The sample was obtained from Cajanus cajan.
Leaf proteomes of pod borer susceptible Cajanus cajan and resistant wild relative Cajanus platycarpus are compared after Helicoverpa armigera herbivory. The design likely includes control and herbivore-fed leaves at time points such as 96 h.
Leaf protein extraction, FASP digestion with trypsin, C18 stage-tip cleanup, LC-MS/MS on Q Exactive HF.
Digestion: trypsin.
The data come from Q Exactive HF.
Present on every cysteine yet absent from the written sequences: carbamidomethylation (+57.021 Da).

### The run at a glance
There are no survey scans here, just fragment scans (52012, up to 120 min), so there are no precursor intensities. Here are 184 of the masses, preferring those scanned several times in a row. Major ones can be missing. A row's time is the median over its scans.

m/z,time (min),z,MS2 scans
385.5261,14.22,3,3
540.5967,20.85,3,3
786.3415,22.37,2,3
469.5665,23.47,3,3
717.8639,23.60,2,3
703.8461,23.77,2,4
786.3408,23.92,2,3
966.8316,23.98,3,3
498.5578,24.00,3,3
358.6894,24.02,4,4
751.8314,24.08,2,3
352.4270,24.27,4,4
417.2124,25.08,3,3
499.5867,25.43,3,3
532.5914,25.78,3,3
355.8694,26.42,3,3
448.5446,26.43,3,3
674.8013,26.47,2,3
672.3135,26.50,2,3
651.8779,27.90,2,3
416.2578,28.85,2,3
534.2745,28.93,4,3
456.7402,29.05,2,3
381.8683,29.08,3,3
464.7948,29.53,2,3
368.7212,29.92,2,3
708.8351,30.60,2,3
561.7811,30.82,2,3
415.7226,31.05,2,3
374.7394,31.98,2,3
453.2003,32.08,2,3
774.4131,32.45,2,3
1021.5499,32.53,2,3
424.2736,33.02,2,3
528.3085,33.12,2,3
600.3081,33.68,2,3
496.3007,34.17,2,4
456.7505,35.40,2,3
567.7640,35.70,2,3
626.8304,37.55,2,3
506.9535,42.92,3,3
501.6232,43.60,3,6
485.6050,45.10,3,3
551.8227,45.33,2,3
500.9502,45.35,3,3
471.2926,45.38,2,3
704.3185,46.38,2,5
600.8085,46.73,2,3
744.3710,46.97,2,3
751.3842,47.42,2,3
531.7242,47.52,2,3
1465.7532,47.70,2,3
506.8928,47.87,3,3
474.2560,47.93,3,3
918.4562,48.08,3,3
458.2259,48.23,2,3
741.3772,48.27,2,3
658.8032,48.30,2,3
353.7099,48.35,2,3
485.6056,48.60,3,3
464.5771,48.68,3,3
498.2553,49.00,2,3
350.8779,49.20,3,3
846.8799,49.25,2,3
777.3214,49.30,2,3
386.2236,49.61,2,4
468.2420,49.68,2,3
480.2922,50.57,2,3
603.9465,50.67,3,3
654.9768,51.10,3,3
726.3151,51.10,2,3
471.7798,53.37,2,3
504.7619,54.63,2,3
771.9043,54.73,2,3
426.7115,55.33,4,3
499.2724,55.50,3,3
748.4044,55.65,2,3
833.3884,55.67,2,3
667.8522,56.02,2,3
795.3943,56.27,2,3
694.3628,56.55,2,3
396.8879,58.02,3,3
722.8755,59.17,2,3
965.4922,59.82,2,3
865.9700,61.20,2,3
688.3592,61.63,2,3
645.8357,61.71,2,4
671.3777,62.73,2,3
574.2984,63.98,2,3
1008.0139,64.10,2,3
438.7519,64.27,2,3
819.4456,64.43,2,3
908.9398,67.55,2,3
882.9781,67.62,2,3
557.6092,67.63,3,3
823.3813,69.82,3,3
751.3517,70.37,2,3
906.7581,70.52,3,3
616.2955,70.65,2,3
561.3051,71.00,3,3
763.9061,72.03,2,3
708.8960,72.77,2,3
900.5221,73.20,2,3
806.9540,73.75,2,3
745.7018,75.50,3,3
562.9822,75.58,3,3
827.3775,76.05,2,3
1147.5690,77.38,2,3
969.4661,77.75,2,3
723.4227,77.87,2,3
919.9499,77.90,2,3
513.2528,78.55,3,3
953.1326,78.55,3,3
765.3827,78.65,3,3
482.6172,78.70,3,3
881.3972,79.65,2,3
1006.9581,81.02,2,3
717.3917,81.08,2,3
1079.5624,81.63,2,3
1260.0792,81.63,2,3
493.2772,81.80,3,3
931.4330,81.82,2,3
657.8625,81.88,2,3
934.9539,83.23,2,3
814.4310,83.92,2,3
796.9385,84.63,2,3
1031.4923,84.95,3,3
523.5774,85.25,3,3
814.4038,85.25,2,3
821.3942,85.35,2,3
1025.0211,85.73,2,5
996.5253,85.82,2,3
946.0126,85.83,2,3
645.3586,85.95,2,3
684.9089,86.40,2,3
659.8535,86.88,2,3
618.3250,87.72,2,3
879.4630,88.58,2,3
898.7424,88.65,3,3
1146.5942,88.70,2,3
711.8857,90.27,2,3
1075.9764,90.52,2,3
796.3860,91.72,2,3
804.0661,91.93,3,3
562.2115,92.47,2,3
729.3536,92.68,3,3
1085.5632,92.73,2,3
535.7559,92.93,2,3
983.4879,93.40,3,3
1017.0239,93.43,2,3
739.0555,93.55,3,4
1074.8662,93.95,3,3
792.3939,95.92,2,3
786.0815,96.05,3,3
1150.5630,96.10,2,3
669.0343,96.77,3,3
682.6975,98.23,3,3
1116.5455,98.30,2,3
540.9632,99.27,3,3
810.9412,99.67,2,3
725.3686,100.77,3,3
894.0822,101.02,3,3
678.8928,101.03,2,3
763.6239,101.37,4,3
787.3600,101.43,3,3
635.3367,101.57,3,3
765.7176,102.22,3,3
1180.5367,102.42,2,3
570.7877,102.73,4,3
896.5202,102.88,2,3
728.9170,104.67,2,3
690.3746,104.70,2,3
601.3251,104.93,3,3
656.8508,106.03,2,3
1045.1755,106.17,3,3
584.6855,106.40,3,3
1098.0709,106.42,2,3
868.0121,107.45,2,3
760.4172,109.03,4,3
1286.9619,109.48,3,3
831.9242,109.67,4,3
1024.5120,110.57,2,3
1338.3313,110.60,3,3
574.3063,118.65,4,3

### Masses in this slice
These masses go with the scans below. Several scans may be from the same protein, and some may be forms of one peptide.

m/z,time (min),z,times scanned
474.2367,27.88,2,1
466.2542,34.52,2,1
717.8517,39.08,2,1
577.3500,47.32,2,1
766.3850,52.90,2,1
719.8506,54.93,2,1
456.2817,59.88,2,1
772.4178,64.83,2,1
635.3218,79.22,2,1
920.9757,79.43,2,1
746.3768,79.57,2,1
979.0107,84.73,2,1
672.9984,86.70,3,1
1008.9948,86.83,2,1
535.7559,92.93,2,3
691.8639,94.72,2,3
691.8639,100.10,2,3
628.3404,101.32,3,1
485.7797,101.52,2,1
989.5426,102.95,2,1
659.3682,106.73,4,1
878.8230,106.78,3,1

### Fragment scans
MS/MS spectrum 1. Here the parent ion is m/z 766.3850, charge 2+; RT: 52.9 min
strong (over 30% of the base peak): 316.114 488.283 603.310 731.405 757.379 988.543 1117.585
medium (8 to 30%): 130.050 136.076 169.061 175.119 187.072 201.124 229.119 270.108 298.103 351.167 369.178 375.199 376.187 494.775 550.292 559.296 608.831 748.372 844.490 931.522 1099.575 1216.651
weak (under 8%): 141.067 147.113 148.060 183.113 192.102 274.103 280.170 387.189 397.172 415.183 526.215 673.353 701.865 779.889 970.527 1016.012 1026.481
Best hit: EGEVEGSLKDIAER [very strong, 99%]
From: Protein THYLAKOID FORMATION1, chloroplastic (KK1_022453, A0A151TP34)
Peak identities: 169.061: b2-H2O, 175.119: y1, 183.113: internal SL-H2O, 187.072: b2, 201.124: internal SL, 229.119: internal EV, 274.103: internal EGS, 298.103: b3-H2O, 316.114: b3, 375.199: y3, 387.189: a4, 397.172: b4-H2O, 415.183: b4, 488.283: y4, 494.775: y9++, 526.215: b5-H2O, 550.292: y10-H2O++, 559.296: y10++, 603.310: y5, 608.831: y11++, 673.353: y12++, 701.865: y13++, 731.405: y6, 757.379: prec-H2O++, 844.490: y7, 931.522: y8, 970.527: y9-H2O, 988.543: y9, 1026.481: b10-H2O, 1099.575: y10-H2O, 1117.585: y10, 1216.651: y11

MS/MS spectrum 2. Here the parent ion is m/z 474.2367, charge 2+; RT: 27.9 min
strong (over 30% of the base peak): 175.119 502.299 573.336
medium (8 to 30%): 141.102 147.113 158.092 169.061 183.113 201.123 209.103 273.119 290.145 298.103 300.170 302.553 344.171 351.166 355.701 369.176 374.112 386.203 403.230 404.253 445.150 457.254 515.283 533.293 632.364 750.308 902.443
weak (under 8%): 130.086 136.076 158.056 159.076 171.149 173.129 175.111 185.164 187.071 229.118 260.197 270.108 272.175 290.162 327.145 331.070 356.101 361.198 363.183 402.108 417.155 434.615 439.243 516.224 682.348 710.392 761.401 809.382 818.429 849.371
Compared with scan 1, this peptide measures about 584.30 Da lighter. The peaks in common include scan 1's b2. Shifted by that mass: that scan's y6 to 147.113 (y1 here), y7 to 260.197 (y2 here), y9 to 404.253 (y4 here), y10 to 533.293 (y5 here), y11 to 632.364 (y6 here).
Best hit: EGEVEGSLK [very strong, 99%]
From: Protein THYLAKOID FORMATION1, chloroplastic (KK1_022453, A0A151TP34)
Peak identities: 130.086: y1-NH3, 147.113: y1, 159.076: a2, 169.061: b2-H2O, 187.071: b2, 260.197: y2, 298.103: b3-H2O, 404.253: y4, 515.283: y5-H2O, 533.293: y5, 632.364: y6, 761.401: y7, 818.429: y8

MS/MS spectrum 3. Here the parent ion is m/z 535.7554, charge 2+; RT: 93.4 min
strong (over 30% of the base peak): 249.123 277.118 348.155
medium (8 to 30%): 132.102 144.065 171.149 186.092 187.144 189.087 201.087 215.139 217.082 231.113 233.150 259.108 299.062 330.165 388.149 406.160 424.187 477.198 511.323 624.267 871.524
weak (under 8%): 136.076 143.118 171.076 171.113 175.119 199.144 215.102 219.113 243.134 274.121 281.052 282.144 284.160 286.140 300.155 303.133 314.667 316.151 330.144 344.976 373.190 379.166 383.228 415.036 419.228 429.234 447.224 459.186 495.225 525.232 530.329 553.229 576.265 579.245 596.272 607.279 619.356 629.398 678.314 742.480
Best hit: FEFEAVDTI [very strong, 99%]
From: Ribulose bisphosphate carboxylase large chain (rbcL, A0A1D8DCM3)
Peak identities: 132.102: y1, 143.118: internal AV-CO, 171.113: internal AV, 189.087: internal DT-CO, 201.087: internal EA, 215.102: internal VD, 215.139: y2-H2O, 217.082: internal DT, 233.150: y2, 249.123: a2, 259.108: b2-H2O, 277.118: b2, 282.144: internal EAV-H2O, 286.140: internal AVD, 300.155: internal EAV, 316.151: internal VDT, 330.144: internal FEA-H2O, 330.165: y3-H2O, 348.155: internal FEA, 388.149: internal EFE-H2O, 406.160: internal EFE, 424.187: b3, 429.234: y4-H2O, 447.224: internal FEAV, 477.198: internal EFEA, 525.232: a4, 553.229: b4, 596.272: a5, 624.267: b5
Probable second peptide in the scan: VVEIVELLR/2 at m/z 535.33, with 175.119: y1, 199.144: b2, 530.329: y4, 629.398: y5, 742.480: y6, 871.524: y7

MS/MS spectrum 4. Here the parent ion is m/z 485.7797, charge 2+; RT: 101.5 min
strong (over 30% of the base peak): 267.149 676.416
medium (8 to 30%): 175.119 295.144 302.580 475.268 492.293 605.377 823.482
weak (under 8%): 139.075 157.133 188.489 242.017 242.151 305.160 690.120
Best hit: FFAIGLFR [very strong, 99%]
From: Protein THYLAKOID FORMATION1, chloroplastic (KK1_022453, A0A151TP34)
Peak identities: 175.119: y1, 242.151: internal AIG, 267.149: a2, 295.144: b2, 305.160: y2-NH3, 475.268: y4-NH3, 492.293: y4, 605.377: y5, 676.416: y6, 823.482: y7

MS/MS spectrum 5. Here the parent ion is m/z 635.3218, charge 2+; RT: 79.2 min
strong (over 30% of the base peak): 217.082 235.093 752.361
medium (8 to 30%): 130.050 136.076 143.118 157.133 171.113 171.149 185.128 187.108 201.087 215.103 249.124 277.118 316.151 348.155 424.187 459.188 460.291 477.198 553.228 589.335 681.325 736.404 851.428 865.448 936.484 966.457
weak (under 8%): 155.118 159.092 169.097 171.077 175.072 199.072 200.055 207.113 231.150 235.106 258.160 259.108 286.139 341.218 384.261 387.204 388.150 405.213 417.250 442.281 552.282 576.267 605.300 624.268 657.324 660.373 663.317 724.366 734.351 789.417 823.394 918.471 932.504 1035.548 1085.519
Best hit: AIKFEFEAVDT [very strong, 99%]
From: Ribulose bisphosphate carboxylase large chain (rbcL, A0A1D8DCM3)
Peak identities: 143.118: internal AV-CO, 157.133: a2, 171.113: internal AV, 185.128: b2, 187.108: internal VD-CO, 201.087: internal EA, 215.103: internal VD, 217.082: y2-H2O, 235.093: y2, 249.124: internal FE-CO, 259.108: internal FE-H2O, 277.118: internal FE, 286.139: internal AVD, 316.151: y3-H2O, 348.155: internal FEA, 387.204: internal KFE-H2O, 405.213: internal KFE, 424.187: internal FEF, 442.281: b4-H2O, 460.291: b4, 477.198: internal EFEA, 552.282: internal KFEF, 553.228: internal FEFE, 589.335: b5, 736.404: b6, 865.448: b7, 918.471: b8-H2O, 936.484: b8, 1035.548: b9, 1085.519: y9

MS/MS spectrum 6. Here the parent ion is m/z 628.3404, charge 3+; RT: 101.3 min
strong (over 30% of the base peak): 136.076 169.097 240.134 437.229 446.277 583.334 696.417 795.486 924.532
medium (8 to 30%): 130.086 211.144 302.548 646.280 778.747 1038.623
Best hit: LPAAYQDSLEVLHWIK [strong, 90%]
From: Gibberellin receptor GID1L3 (KK1_041790, A0A151R394)
Peak identities: 130.086: y1-NH3, 136.076: immonium Y, 169.097: internal PA, 211.144: b2, 240.134: internal PAA, 437.229: internal LHW, 446.277: y3, 583.334: y4, 646.280: internal PAAYQD, 696.417: y5, 795.486: y6, 924.532: y7

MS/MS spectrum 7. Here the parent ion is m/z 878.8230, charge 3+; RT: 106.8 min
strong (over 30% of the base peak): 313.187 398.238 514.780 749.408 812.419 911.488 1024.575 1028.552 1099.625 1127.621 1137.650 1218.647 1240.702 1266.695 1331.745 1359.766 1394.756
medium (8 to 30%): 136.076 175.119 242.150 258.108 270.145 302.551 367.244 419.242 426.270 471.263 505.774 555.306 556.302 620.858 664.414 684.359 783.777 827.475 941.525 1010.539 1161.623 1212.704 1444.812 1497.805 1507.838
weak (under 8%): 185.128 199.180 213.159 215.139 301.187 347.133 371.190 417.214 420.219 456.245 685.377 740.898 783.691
Best hit: RPIPSIYNSVLQELIVQQHLMR [very strong, 99%]
From: Protein THYLAKOID FORMATION1, chloroplastic (KK1_022453, A0A151TP34)
Peak identities: 136.076: immonium Y, 175.119: y1, 213.159: internal VL, 242.150: internal LQ, 258.108: internal QE, 270.145: y4-NH3++, 367.244: b3, 371.190: internal LQE, 419.242: y3, 456.245: y7++, 471.263: b8++, 505.774: b9-H2O++, 514.780: b9++, 555.306: b10-H2O++, 556.302: y4, 620.858: b11++, 664.414: b6, 684.359: y5, 740.898: b13-NH3++, 749.408: b13++, 812.419: y6, 827.475: b7, 911.488: y7, 941.525: b8, 1010.539: b9-H2O, 1024.575: y8, 1028.552: b9, 1099.625: a10, 1127.621: b10, 1137.650: y9, 1212.704: a11, 1240.702: b11, 1266.695: y10, 1394.756: y11, 1497.805: b13, 1507.838: y12

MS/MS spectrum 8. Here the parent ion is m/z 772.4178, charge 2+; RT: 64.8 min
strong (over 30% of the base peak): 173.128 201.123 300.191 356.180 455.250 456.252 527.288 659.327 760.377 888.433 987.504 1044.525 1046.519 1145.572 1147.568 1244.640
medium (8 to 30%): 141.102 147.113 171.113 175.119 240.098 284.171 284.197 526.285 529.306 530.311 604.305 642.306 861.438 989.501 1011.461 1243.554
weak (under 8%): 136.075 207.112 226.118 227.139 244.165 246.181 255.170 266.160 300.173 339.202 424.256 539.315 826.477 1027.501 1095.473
Best hit: SLVVTGVQTPNCIR [very strong, 99%]
From: Isochorismatase family protein rutB (KK1_000352, A0A151SHD6)
Peak identities: 173.128: a2, 175.119: y1, 201.123: b2, 300.191: b3, 539.315: b6-H2O, 642.306: y5-NH3, 659.327: y5, 760.377: y6, 888.433: y7, 987.504: y8, 1027.501: y9-NH3, 1044.525: y9, 1145.572: y10, 1244.640: y11

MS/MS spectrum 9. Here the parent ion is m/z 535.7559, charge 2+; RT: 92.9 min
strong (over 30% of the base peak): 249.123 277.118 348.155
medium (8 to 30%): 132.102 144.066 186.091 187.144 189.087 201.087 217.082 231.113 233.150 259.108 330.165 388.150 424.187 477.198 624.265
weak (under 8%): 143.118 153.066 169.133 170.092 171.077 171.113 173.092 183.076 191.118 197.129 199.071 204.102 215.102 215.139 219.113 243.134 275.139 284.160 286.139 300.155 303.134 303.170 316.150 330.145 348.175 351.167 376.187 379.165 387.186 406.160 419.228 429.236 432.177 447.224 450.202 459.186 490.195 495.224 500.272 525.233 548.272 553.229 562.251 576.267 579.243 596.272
The same precursor as scan 3. Recurring here: scan 3's b2, b3, b4, b5, y1 and y2.
Best hit: FEFEAVDTI [very strong, 99%]
From: Ribulose bisphosphate carboxylase large chain (rbcL, A0A1D8DCM3)
Peak identities: 132.102: y1, 143.118: internal AV-CO, 171.113: internal AV, 173.092: internal EA-CO, 183.076: internal EA-H2O, 189.087: internal DT-CO, 199.071: internal DT-H2O, 201.087: internal EA, 215.102: internal VD, 215.139: y2-H2O, 217.082: internal DT, 233.150: y2, 249.123: a2, 259.108: b2-H2O, 277.118: b2, 286.139: internal AVD, 300.155: internal EAV, 316.150: internal VDT, 330.145: internal FEA-H2O, 330.165: y3-H2O, 348.155: internal FEA, 348.175: y3, 387.186: internal AVDT, 388.150: internal EFE-H2O, 406.160: internal EFE, 424.187: b3, 429.236: y4-H2O, 447.224: internal FEAV, 477.198: internal EFEA, 500.272: y5-H2O, 525.233: a4, 553.229: b4, 596.272: a5, 624.265: b5

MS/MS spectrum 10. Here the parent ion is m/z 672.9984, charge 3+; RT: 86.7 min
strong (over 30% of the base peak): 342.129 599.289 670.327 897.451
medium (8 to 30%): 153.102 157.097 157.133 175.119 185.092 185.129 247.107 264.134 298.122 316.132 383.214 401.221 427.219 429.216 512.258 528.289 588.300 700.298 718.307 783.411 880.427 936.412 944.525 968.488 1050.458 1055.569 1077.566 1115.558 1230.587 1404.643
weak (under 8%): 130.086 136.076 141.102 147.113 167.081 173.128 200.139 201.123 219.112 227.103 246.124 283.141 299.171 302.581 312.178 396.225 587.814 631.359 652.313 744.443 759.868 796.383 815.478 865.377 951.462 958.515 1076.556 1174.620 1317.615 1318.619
Best hit: IAPSMLSSDFANLASEAHR [very strong, 99%]
From: Ribulose-phosphate 3-epimerase (KK1_034311, A0A151RNT7)
Peak identities: 157.097: internal PS-CO, 157.133: a2, 167.081: internal PS-H2O, 173.128: internal LS-CO, 175.119: y1, 185.092: internal PS, 185.129: b2, 201.123: internal LS, 219.112: internal FA, 298.122: internal PSM-H2O, 299.171: internal ANL, 312.178: y2, 316.132: internal PSM, 383.214: y3, 429.216: internal PSML, 512.258: y4, 599.289: y5, 652.313: y6-H2O, 670.327: y6, 783.411: y7, 880.427: y8-NH3, 897.451: y8, 951.462: y9-NH3, 968.488: y9, 1115.558: y10, 1230.587: y11, 1317.615: y12, 1318.619: y12 iso1, 1404.643: y13

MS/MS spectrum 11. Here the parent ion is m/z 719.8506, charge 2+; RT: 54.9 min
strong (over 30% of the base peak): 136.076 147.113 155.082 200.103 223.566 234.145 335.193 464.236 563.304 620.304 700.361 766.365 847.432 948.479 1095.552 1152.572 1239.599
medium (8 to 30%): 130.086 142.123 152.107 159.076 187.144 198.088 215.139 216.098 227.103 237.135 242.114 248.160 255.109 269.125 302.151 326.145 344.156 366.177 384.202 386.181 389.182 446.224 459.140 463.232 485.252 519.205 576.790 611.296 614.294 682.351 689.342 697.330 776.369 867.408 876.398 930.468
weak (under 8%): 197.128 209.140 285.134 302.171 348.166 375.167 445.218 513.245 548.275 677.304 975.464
Best hit: AGASGFTFHVETSK [very strong, 99%]
From: Ribulose-phosphate 3-epimerase (KK1_034311, A0A151RNT7)
Peak identities: 130.086: y1-NH3, 147.113: y1, 159.076: internal AS, 198.088: internal GAS-H2O, 200.103: b3, 209.140: internal HV-CO, 216.098: internal GAS, 234.145: y2, 237.135: internal HV, 269.125: b4-H2O, 285.134: internal FH, 326.145: b5-H2O, 335.193: y3, 344.156: b5, 348.166: internal HVE-H2O, 366.177: internal HVE, 384.202: internal FHV, 386.181: internal TFH, 446.224: y4-H2O, 464.236: y4, 485.252: internal TFHV, 513.245: internal FHVE, 548.275: y9++, 563.304: y5, 576.790: y10++, 611.296: y11-H2O++, 620.304: y11++, 682.351: y6-H2O, 700.361: y6, 847.432: y7, 876.398: b9, 930.468: y8-H2O, 948.479: y8, 975.464: b10, 1095.552: y9, 1152.572: y10, 1239.599: y11

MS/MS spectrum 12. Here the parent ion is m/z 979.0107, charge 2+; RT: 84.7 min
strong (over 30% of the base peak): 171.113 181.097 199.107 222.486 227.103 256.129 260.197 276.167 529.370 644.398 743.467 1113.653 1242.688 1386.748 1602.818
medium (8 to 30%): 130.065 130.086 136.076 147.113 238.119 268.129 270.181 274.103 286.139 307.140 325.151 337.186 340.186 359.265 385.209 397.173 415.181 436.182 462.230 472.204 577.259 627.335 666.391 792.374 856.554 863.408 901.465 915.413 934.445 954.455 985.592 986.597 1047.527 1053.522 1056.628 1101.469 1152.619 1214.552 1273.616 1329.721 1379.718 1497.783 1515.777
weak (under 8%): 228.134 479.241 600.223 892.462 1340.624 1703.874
Best hit: VGPTSEGSEGAELVDGLVIK [very strong, 99%]
From: Isochorismatase family protein rutB (KK1_000352, A0A151SHD6)
Peak identities: 130.086: y1-NH3, 147.113: y1, 171.113: internal GL, 181.097: internal PT-H2O, 199.107: internal PT, 238.119: internal GPT-H2O, 256.129: internal GPT, 260.197: y2, 268.129: internal PTS-H2O, 270.181: internal GLV, 274.103: internal SEG, 286.139: internal PTS, 337.186: b4-H2O, 359.265: y3, 385.209: internal LVDG, 415.181: internal PTSE, 472.204: internal PTSEG, 529.370: y5, 644.398: y6, 743.467: y7, 856.554: y8, 985.592: y9, 986.597: y9 iso1, 1056.628: y10, 1101.469: b12, 1113.653: y11, 1214.552: b13, 1242.688: y12, 1329.721: y13, 1386.748: y14, 1497.783: y15-H2O, 1515.777: y15, 1602.818: y16, 1703.874: y17

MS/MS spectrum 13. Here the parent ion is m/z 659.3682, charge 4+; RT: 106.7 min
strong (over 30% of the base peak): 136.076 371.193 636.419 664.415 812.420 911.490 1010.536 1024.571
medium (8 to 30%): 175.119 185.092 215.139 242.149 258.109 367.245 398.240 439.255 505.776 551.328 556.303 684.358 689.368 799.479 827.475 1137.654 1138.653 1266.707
The same neutral mass as scan 7, at another charge and at about the same time. The peaks in common include scan 7's y1, y4, y5, y6, y7, y8, y9 and y10.
Best hit: RPIPSIYNSVLQELIVQQHLMR [very strong, 99%]
From: Protein THYLAKOID FORMATION1, chloroplastic (KK1_022453, A0A151TP34)
Peak identities: 136.076: immonium Y, 175.119: y1, 185.092: internal PS, 242.149: internal LQ, 258.109: internal QE, 367.245: b3, 371.193: internal LQE, 505.776: b9-H2O++, 551.328: b5, 556.303: y4, 636.419: a6, 664.415: b6, 684.358: y5, 689.368: y11-NH3++, 799.479: a7, 812.420: y6, 827.475: b7, 911.490: y7, 1010.536: b9-H2O, 1024.571: y8, 1137.654: y9, 1138.653: y9 iso1, 1266.707: y10

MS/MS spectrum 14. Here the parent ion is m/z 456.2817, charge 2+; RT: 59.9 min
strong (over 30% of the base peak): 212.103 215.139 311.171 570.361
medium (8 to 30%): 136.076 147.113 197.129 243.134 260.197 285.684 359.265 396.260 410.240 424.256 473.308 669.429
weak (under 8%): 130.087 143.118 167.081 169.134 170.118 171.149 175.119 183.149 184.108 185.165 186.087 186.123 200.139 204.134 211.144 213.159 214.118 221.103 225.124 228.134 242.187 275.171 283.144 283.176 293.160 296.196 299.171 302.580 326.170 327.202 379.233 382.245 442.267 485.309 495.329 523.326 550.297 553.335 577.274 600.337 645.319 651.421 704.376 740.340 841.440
Best hit: EIVPNVIK [very strong, 99%]
From: Isochorismatase family protein rutB (KK1_000352, A0A151SHD6)
Peak identities: 130.087: y1-NH3, 147.113: y1, 169.134: internal VP-CO, 184.108: internal PN-CO, 185.165: internal IV-CO, 186.123: internal NV-CO, 197.129: internal VP, 212.103: internal PN, 213.159: internal IV, 214.118: internal NV, 215.139: a2, 225.124: b2-H2O, 242.187: y2-H2O, 243.134: b2, 260.197: y2, 285.684: y5++, 311.171: internal VPN, 327.202: internal NVI, 359.265: y3, 410.240: internal VPNV, 424.256: internal IVPN, 473.308: y4, 553.335: y5-NH3, 570.361: y5, 669.429: y6

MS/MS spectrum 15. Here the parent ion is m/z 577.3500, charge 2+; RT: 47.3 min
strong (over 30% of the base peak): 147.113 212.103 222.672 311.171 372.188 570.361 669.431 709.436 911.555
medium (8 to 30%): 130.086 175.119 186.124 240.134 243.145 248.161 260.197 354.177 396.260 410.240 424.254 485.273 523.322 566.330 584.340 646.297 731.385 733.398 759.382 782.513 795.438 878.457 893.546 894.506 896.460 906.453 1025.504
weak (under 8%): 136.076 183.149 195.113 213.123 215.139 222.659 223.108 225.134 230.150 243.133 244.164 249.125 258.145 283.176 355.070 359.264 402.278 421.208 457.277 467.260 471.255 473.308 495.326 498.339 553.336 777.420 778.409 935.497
Relative to scan 14, the neutral mass is about 242.14 Da heavier. Shared peaks include scan 14's y1, y2, y3, y4, y5 and y6. Moved by the same mass: scan 14's b2 to 485.273 (b5 here).
Best hit: GGKEIVPNVIK [very strong, 99%]
From: Isochorismatase family protein rutB (KK1_000352, A0A151SHD6)
Peak identities: 130.086: y1-NH3, 147.113: y1, 186.124: internal GK, 212.103: internal PN, 215.139: internal EI-CO, 225.134: b3-H2O, 230.150: internal KE-CO, 240.134: internal KE-H2O, 243.133: internal EI, 243.145: b3, 258.145: internal KE, 260.197: y2, 311.171: internal VPN, 354.177: b4-H2O, 359.264: y3, 372.188: b4, 410.240: internal VPNV, 424.254: internal IVPN, 457.277: a5, 467.260: b5-H2O, 473.308: y4, 485.273: b5, 553.336: y5-NH3, 566.330: b6-H2O, 570.361: y5, 584.340: b6, 669.431: y6, 777.420: b8-H2O, 778.409: b8-NH3, 782.513: y7, 795.438: b8, 893.546: y8-H2O, 894.506: b9, 911.555: y8

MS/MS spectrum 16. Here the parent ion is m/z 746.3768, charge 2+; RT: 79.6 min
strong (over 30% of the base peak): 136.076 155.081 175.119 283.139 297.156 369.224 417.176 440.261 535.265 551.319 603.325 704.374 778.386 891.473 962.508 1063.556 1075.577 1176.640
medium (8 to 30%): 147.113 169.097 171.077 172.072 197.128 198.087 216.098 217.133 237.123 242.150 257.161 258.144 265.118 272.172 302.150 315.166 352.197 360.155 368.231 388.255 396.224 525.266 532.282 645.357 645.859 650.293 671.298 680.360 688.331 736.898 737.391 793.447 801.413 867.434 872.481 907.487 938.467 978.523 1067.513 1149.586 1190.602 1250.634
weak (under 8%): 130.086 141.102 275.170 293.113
Best hit: GPFDPANIEYLQK [very strong, 99%]
From: DUF7734 domain-containing protein (KK1_028225, A0A151S584)
Peak identities: 130.086: y1-NH3, 136.076: immonium Y, 147.113: y1, 155.081: b2, 257.161: y2-H2O, 258.144: y2-NH3, 275.170: y2, 283.139: internal PAN, 302.150: b3, 360.155: internal PFD, 388.255: y3, 396.224: internal PANI, 417.176: b4, 525.266: internal PANIE, 551.319: y4, 680.360: y5, 688.331: internal PANIEY, 793.447: y6, 907.487: y7, 978.523: y8, 1075.577: y9, 1190.602: y10

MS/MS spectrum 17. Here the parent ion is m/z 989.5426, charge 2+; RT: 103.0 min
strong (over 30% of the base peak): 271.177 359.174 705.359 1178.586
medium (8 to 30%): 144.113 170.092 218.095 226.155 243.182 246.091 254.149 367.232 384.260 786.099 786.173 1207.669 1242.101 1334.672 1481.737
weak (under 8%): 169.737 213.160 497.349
Best hit: no peptide assigned

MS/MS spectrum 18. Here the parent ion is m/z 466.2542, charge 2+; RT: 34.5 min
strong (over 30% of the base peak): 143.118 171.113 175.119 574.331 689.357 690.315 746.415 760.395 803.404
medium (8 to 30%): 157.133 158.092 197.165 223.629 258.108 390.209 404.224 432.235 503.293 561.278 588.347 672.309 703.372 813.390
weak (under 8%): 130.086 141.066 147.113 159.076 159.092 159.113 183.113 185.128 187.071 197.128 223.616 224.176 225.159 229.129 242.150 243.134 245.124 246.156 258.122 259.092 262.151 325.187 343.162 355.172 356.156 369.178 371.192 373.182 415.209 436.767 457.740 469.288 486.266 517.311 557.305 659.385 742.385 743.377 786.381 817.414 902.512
Best hit: KLEEWAR [very strong, 99%]
From: Protein THYLAKOID FORMATION1, chloroplastic (KK1_022453, A0A151TP34)
Peak identities: 158.092: y1-NH3, 159.092: immonium W, 175.119: y1, 224.176: b2-H2O, 225.159: b2-NH3, 229.129: y2-NH3, 246.156: y2, 415.209: y3-NH3, 432.235: y3, 457.740: prec-NH3++, 561.278: y4, 672.309: y5-H2O, 690.315: y5, 786.381: y6-NH3, 803.404: y6
Probable second peptide in the scan: AVADALQSR/2 at m/z 465.75, with 171.113: b2, 242.150: b3, 262.151: y2, 390.209: y3, 503.293: y4, 574.331: y5, 689.357: y6, 760.395: y7

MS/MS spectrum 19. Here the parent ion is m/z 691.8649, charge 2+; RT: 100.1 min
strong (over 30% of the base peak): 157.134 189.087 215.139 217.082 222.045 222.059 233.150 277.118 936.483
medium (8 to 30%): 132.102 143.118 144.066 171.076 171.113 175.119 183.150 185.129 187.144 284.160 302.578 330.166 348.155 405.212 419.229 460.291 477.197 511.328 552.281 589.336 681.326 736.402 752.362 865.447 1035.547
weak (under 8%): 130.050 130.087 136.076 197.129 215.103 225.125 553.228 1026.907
Relative to scan 5, the neutral mass is about 113.09 Da heavier. The peaks in common include scan 5's b2, b4, b5, b6, b7, b8 and b9.
Best hit: AIKFEFEAVDTI [very strong, 99%]
From: Ribulose bisphosphate carboxylase large chain (rbcL, A0A1D8DCM3)
Peak identities: 132.102: y1, 157.134: a2, 185.129: b2, 215.139: y2-H2O, 233.150: y2, 330.166: y3-H2O, 348.155: internal FEA, 405.212: internal KFE, 460.291: b4, 477.197: internal EFEA, 552.281: internal KFEF, 553.228: internal FEFE, 589.336: b5, 736.402: b6, 865.447: b7, 936.483: b8, 1035.547: b9

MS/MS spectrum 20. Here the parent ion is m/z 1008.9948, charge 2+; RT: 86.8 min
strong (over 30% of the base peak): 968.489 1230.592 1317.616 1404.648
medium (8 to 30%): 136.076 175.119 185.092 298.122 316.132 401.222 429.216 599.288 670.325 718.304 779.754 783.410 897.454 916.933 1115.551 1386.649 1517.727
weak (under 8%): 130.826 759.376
The same neutral mass as scan 10, at another charge and at about the same time. Shared peaks include that scan's y6, y7, y8, y9, y10, y11, y12 and y13.
Best hit: IAPSMLSSDFANLASEAHR [very strong, 99%]
From: Ribulose-phosphate 3-epimerase (KK1_034311, A0A151RNT7)
Peak identities: 175.119: y1, 185.092: internal PS, 298.122: internal PSM-H2O, 316.132: internal PSM, 429.216: internal PSML, 599.288: y5, 670.325: y6, 759.376: y14++, 783.410: y7, 897.454: y8, 916.933: y17++, 968.489: y9, 1115.551: y10, 1230.592: y11, 1317.616: y12, 1386.649: y13-H2O, 1404.648: y13, 1517.727: y14

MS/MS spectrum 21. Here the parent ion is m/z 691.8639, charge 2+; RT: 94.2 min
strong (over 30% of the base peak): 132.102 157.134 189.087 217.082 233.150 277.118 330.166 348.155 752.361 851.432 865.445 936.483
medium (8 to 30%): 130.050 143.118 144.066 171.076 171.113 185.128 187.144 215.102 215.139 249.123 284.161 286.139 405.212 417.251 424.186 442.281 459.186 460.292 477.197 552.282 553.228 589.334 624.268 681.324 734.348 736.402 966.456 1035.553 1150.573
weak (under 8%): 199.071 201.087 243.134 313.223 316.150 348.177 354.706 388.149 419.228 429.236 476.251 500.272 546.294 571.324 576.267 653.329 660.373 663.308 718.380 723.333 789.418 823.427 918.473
Same precursor as scan 19, but 6 min earlier. Shared peaks include scan 19's b4, b5, b6, b7, b8, b9, y1 and y2.
Best hit: AIKFEFEAVDTI [very strong, 99%]
From: Ribulose bisphosphate carboxylase large chain (rbcL, A0A1D8DCM3)
Peak identities: 132.102: y1, 143.118: internal AV-CO, 157.134: a2, 171.113: internal AV, 185.128: b2, 189.087: internal DT-CO, 199.071: internal DT-H2O, 201.087: internal EA, 215.102: internal VD, 215.139: y2-H2O, 217.082: internal DT, 233.150: y2, 249.123: internal FE-CO, 277.118: internal FE, 286.139: internal AVD, 313.223: b3, 316.150: internal VDT, 330.166: y3-H2O, 348.155: internal FEA, 348.177: y3, 405.212: internal KFE, 424.186: internal FEF, 429.236: y4-H2O, 442.281: b4-H2O, 460.292: b4, 477.197: internal EFEA, 500.272: y5-H2O, 552.282: internal KFEF, 553.228: internal FEFE, 571.324: b5-H2O, 589.334: b5, 736.402: b6, 865.445: b7, 918.473: b8-H2O, 936.483: b8, 1035.553: b9, 1150.573: b10

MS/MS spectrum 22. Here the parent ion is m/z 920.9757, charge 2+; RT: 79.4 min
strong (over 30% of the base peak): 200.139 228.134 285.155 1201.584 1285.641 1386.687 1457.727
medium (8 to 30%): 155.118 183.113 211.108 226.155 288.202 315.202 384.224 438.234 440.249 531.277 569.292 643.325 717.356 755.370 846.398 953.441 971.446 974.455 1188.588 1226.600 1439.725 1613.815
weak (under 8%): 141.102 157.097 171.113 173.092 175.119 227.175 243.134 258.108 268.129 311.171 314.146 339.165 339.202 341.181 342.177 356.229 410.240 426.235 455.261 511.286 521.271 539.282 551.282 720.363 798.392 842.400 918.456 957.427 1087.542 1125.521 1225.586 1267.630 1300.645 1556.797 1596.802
Best hit: NIGVATPTLQEWSEPKA [very strong, 99%]
From: Isochorismatase family protein rutB (KK1_000352, A0A151SHD6)
Peak identities: 157.097: internal GV, 171.113: internal IG, 173.092: internal AT, 200.139: a2, 211.108: b2-NH3, 226.155: internal PK, 228.134: b2, 258.108: internal QE, 268.129: b3-NH3, 285.155: b3, 315.202: y3, 356.229: a4, 384.224: b4, 426.235: y4-H2O, 438.234: b5-NH3, 440.249: internal PTLQ, 455.261: b5, 531.277: y5, 539.282: b6-NH3, 569.292: internal PTLQE, 643.325: y11++, 717.356: y6, 720.363: y13-H2O++, 755.370: internal PTLQEW, 846.398: y7, 957.427: y8-NH3, 974.455: y8, 1087.542: y9, 1188.588: y10, 1267.630: y11-H2O, 1285.641: y11, 1386.687: y12, 1439.725: y13-H2O, 1457.727: y13, 1556.797: y14, 1596.802: y15-NH3, 1613.815: y15

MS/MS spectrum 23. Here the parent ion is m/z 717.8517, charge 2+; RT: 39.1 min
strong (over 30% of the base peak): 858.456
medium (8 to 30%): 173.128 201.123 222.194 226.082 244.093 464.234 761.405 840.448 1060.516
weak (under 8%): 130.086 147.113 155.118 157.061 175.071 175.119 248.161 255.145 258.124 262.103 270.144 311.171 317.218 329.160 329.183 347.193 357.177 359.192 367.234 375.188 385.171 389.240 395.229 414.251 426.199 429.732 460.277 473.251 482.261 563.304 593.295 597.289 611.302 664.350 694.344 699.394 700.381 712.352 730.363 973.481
Best hit: STSVSDPPTVSETK [very strong, 98%]
From: Protein THYLAKOID FORMATION1, chloroplastic (KK1_022453, A0A151TP34)
Peak identities: 130.086: y1-NH3, 147.113: y1, 173.128: internal TV-CO, 201.123: internal TV, 248.161: y2, 347.193: a4, 357.177: b4-H2O, 359.192: y3-H2O, 375.188: b4, 395.229: internal PPTV, 429.732: y8++, 464.234: y4, 482.261: internal PPTVS, 563.304: y5, 611.302: internal PPTVSE, 664.350: y6, 761.405: y7, 840.448: y8-H2O, 858.456: y8, 973.481: y9, 1060.516: y10

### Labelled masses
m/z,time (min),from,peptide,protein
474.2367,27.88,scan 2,EGEVEGSLK,"Protein THYLAKOID FORMATION1, chloroplastic (A0A151TP34)"
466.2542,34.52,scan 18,KLEEWAR,"Protein THYLAKOID FORMATION1, chloroplastic (A0A151TP34)"
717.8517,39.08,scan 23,STSVSDPPTVSETK,"Protein THYLAKOID FORMATION1, chloroplastic (A0A151TP34)"
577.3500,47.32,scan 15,GGKEIVPNVIK,Isochorismatase family protein rutB (A0A151SHD6)
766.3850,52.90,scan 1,EGEVEGSLKDIAER,"Protein THYLAKOID FORMATION1, chloroplastic (A0A151TP34)"
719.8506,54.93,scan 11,AGASGFTFHVETSK,Ribulose-phosphate 3-epimerase (A0A151RNT7)
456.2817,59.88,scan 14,EIVPNVIK,Isochorismatase family protein rutB (A0A151SHD6)
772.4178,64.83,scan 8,SLVVTGVQTPNCIR,Isochorismatase family protein rutB (A0A151SHD6)
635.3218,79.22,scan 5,AIKFEFEAVDT,rbcL
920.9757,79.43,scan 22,NIGVATPTLQEWSEPKA,Isochorismatase family protein rutB (A0A151SHD6)
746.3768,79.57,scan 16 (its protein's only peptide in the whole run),GPFDPANIEYLQK,DUF7734 domain-containing protein (A0A151S584) (rests on one peptide)
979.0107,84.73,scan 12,VGPTSEGSEGAELVDGLVIK,Isochorismatase family protein rutB (A0A151SHD6)
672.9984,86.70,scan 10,IAPSMLSSDFANLASEAHR,Ribulose-phosphate 3-epimerase (A0A151RNT7)
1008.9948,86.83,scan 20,IAPSMLSSDFANLASEAHR,Ribulose-phosphate 3-epimerase (A0A151RNT7)
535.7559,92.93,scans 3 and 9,FEFEAVDTI,rbcL
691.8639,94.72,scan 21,AIKFEFEAVDTI,rbcL
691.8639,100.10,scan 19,AIKFEFEAVDTI,rbcL
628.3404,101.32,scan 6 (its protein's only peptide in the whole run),LPAAYQDSLEVLHWIK,Gibberellin receptor GID1L3 (A0A151R394) (rests on one peptide)
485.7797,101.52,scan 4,FFAIGLFR,"Protein THYLAKOID FORMATION1, chloroplastic (A0A151TP34)"
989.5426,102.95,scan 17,unassigned,-
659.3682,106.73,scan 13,RPIPSIYNSVLQELIVQQHLMR,"Protein THYLAKOID FORMATION1, chloroplastic (A0A151TP34)"
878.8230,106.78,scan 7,RPIPSIYNSVLQELIVQQHLMR,"Protein THYLAKOID FORMATION1, chloroplastic (A0A151TP34)"

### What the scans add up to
- Scans 1, 2, 4, 7, 13, 18 and 23: 6 peptides of Protein THYLAKOID FORMATION1, chloroplastic (KK1_022453, A0A151TP34). These scans cover residues 57-70, 79-100, 156-162, 176-189 and 201-208 of its 288 residues.
- Scans 3, 5, 9, 19 and 21: 3 peptides of Ribulose bisphosphate carboxylase large chain (rbcL, A0A1D8DCM3). These scans cover residues 471-482 of its 482 residues.
- Scans 8, 12, 14, 15 and 22: 5 peptides of Isochorismatase family protein rutB (KK1_000352, A0A151SHD6). These scans cover residues 92-102, 141-160, 190-203 and 241-257 of its 257 residues.
- Scans 10, 11 and 20: 2 peptides of Ribulose-phosphate 3-epimerase (KK1_034311, A0A151RNT7). These scans cover residues 7-25 and 84-97 of its 227 residues.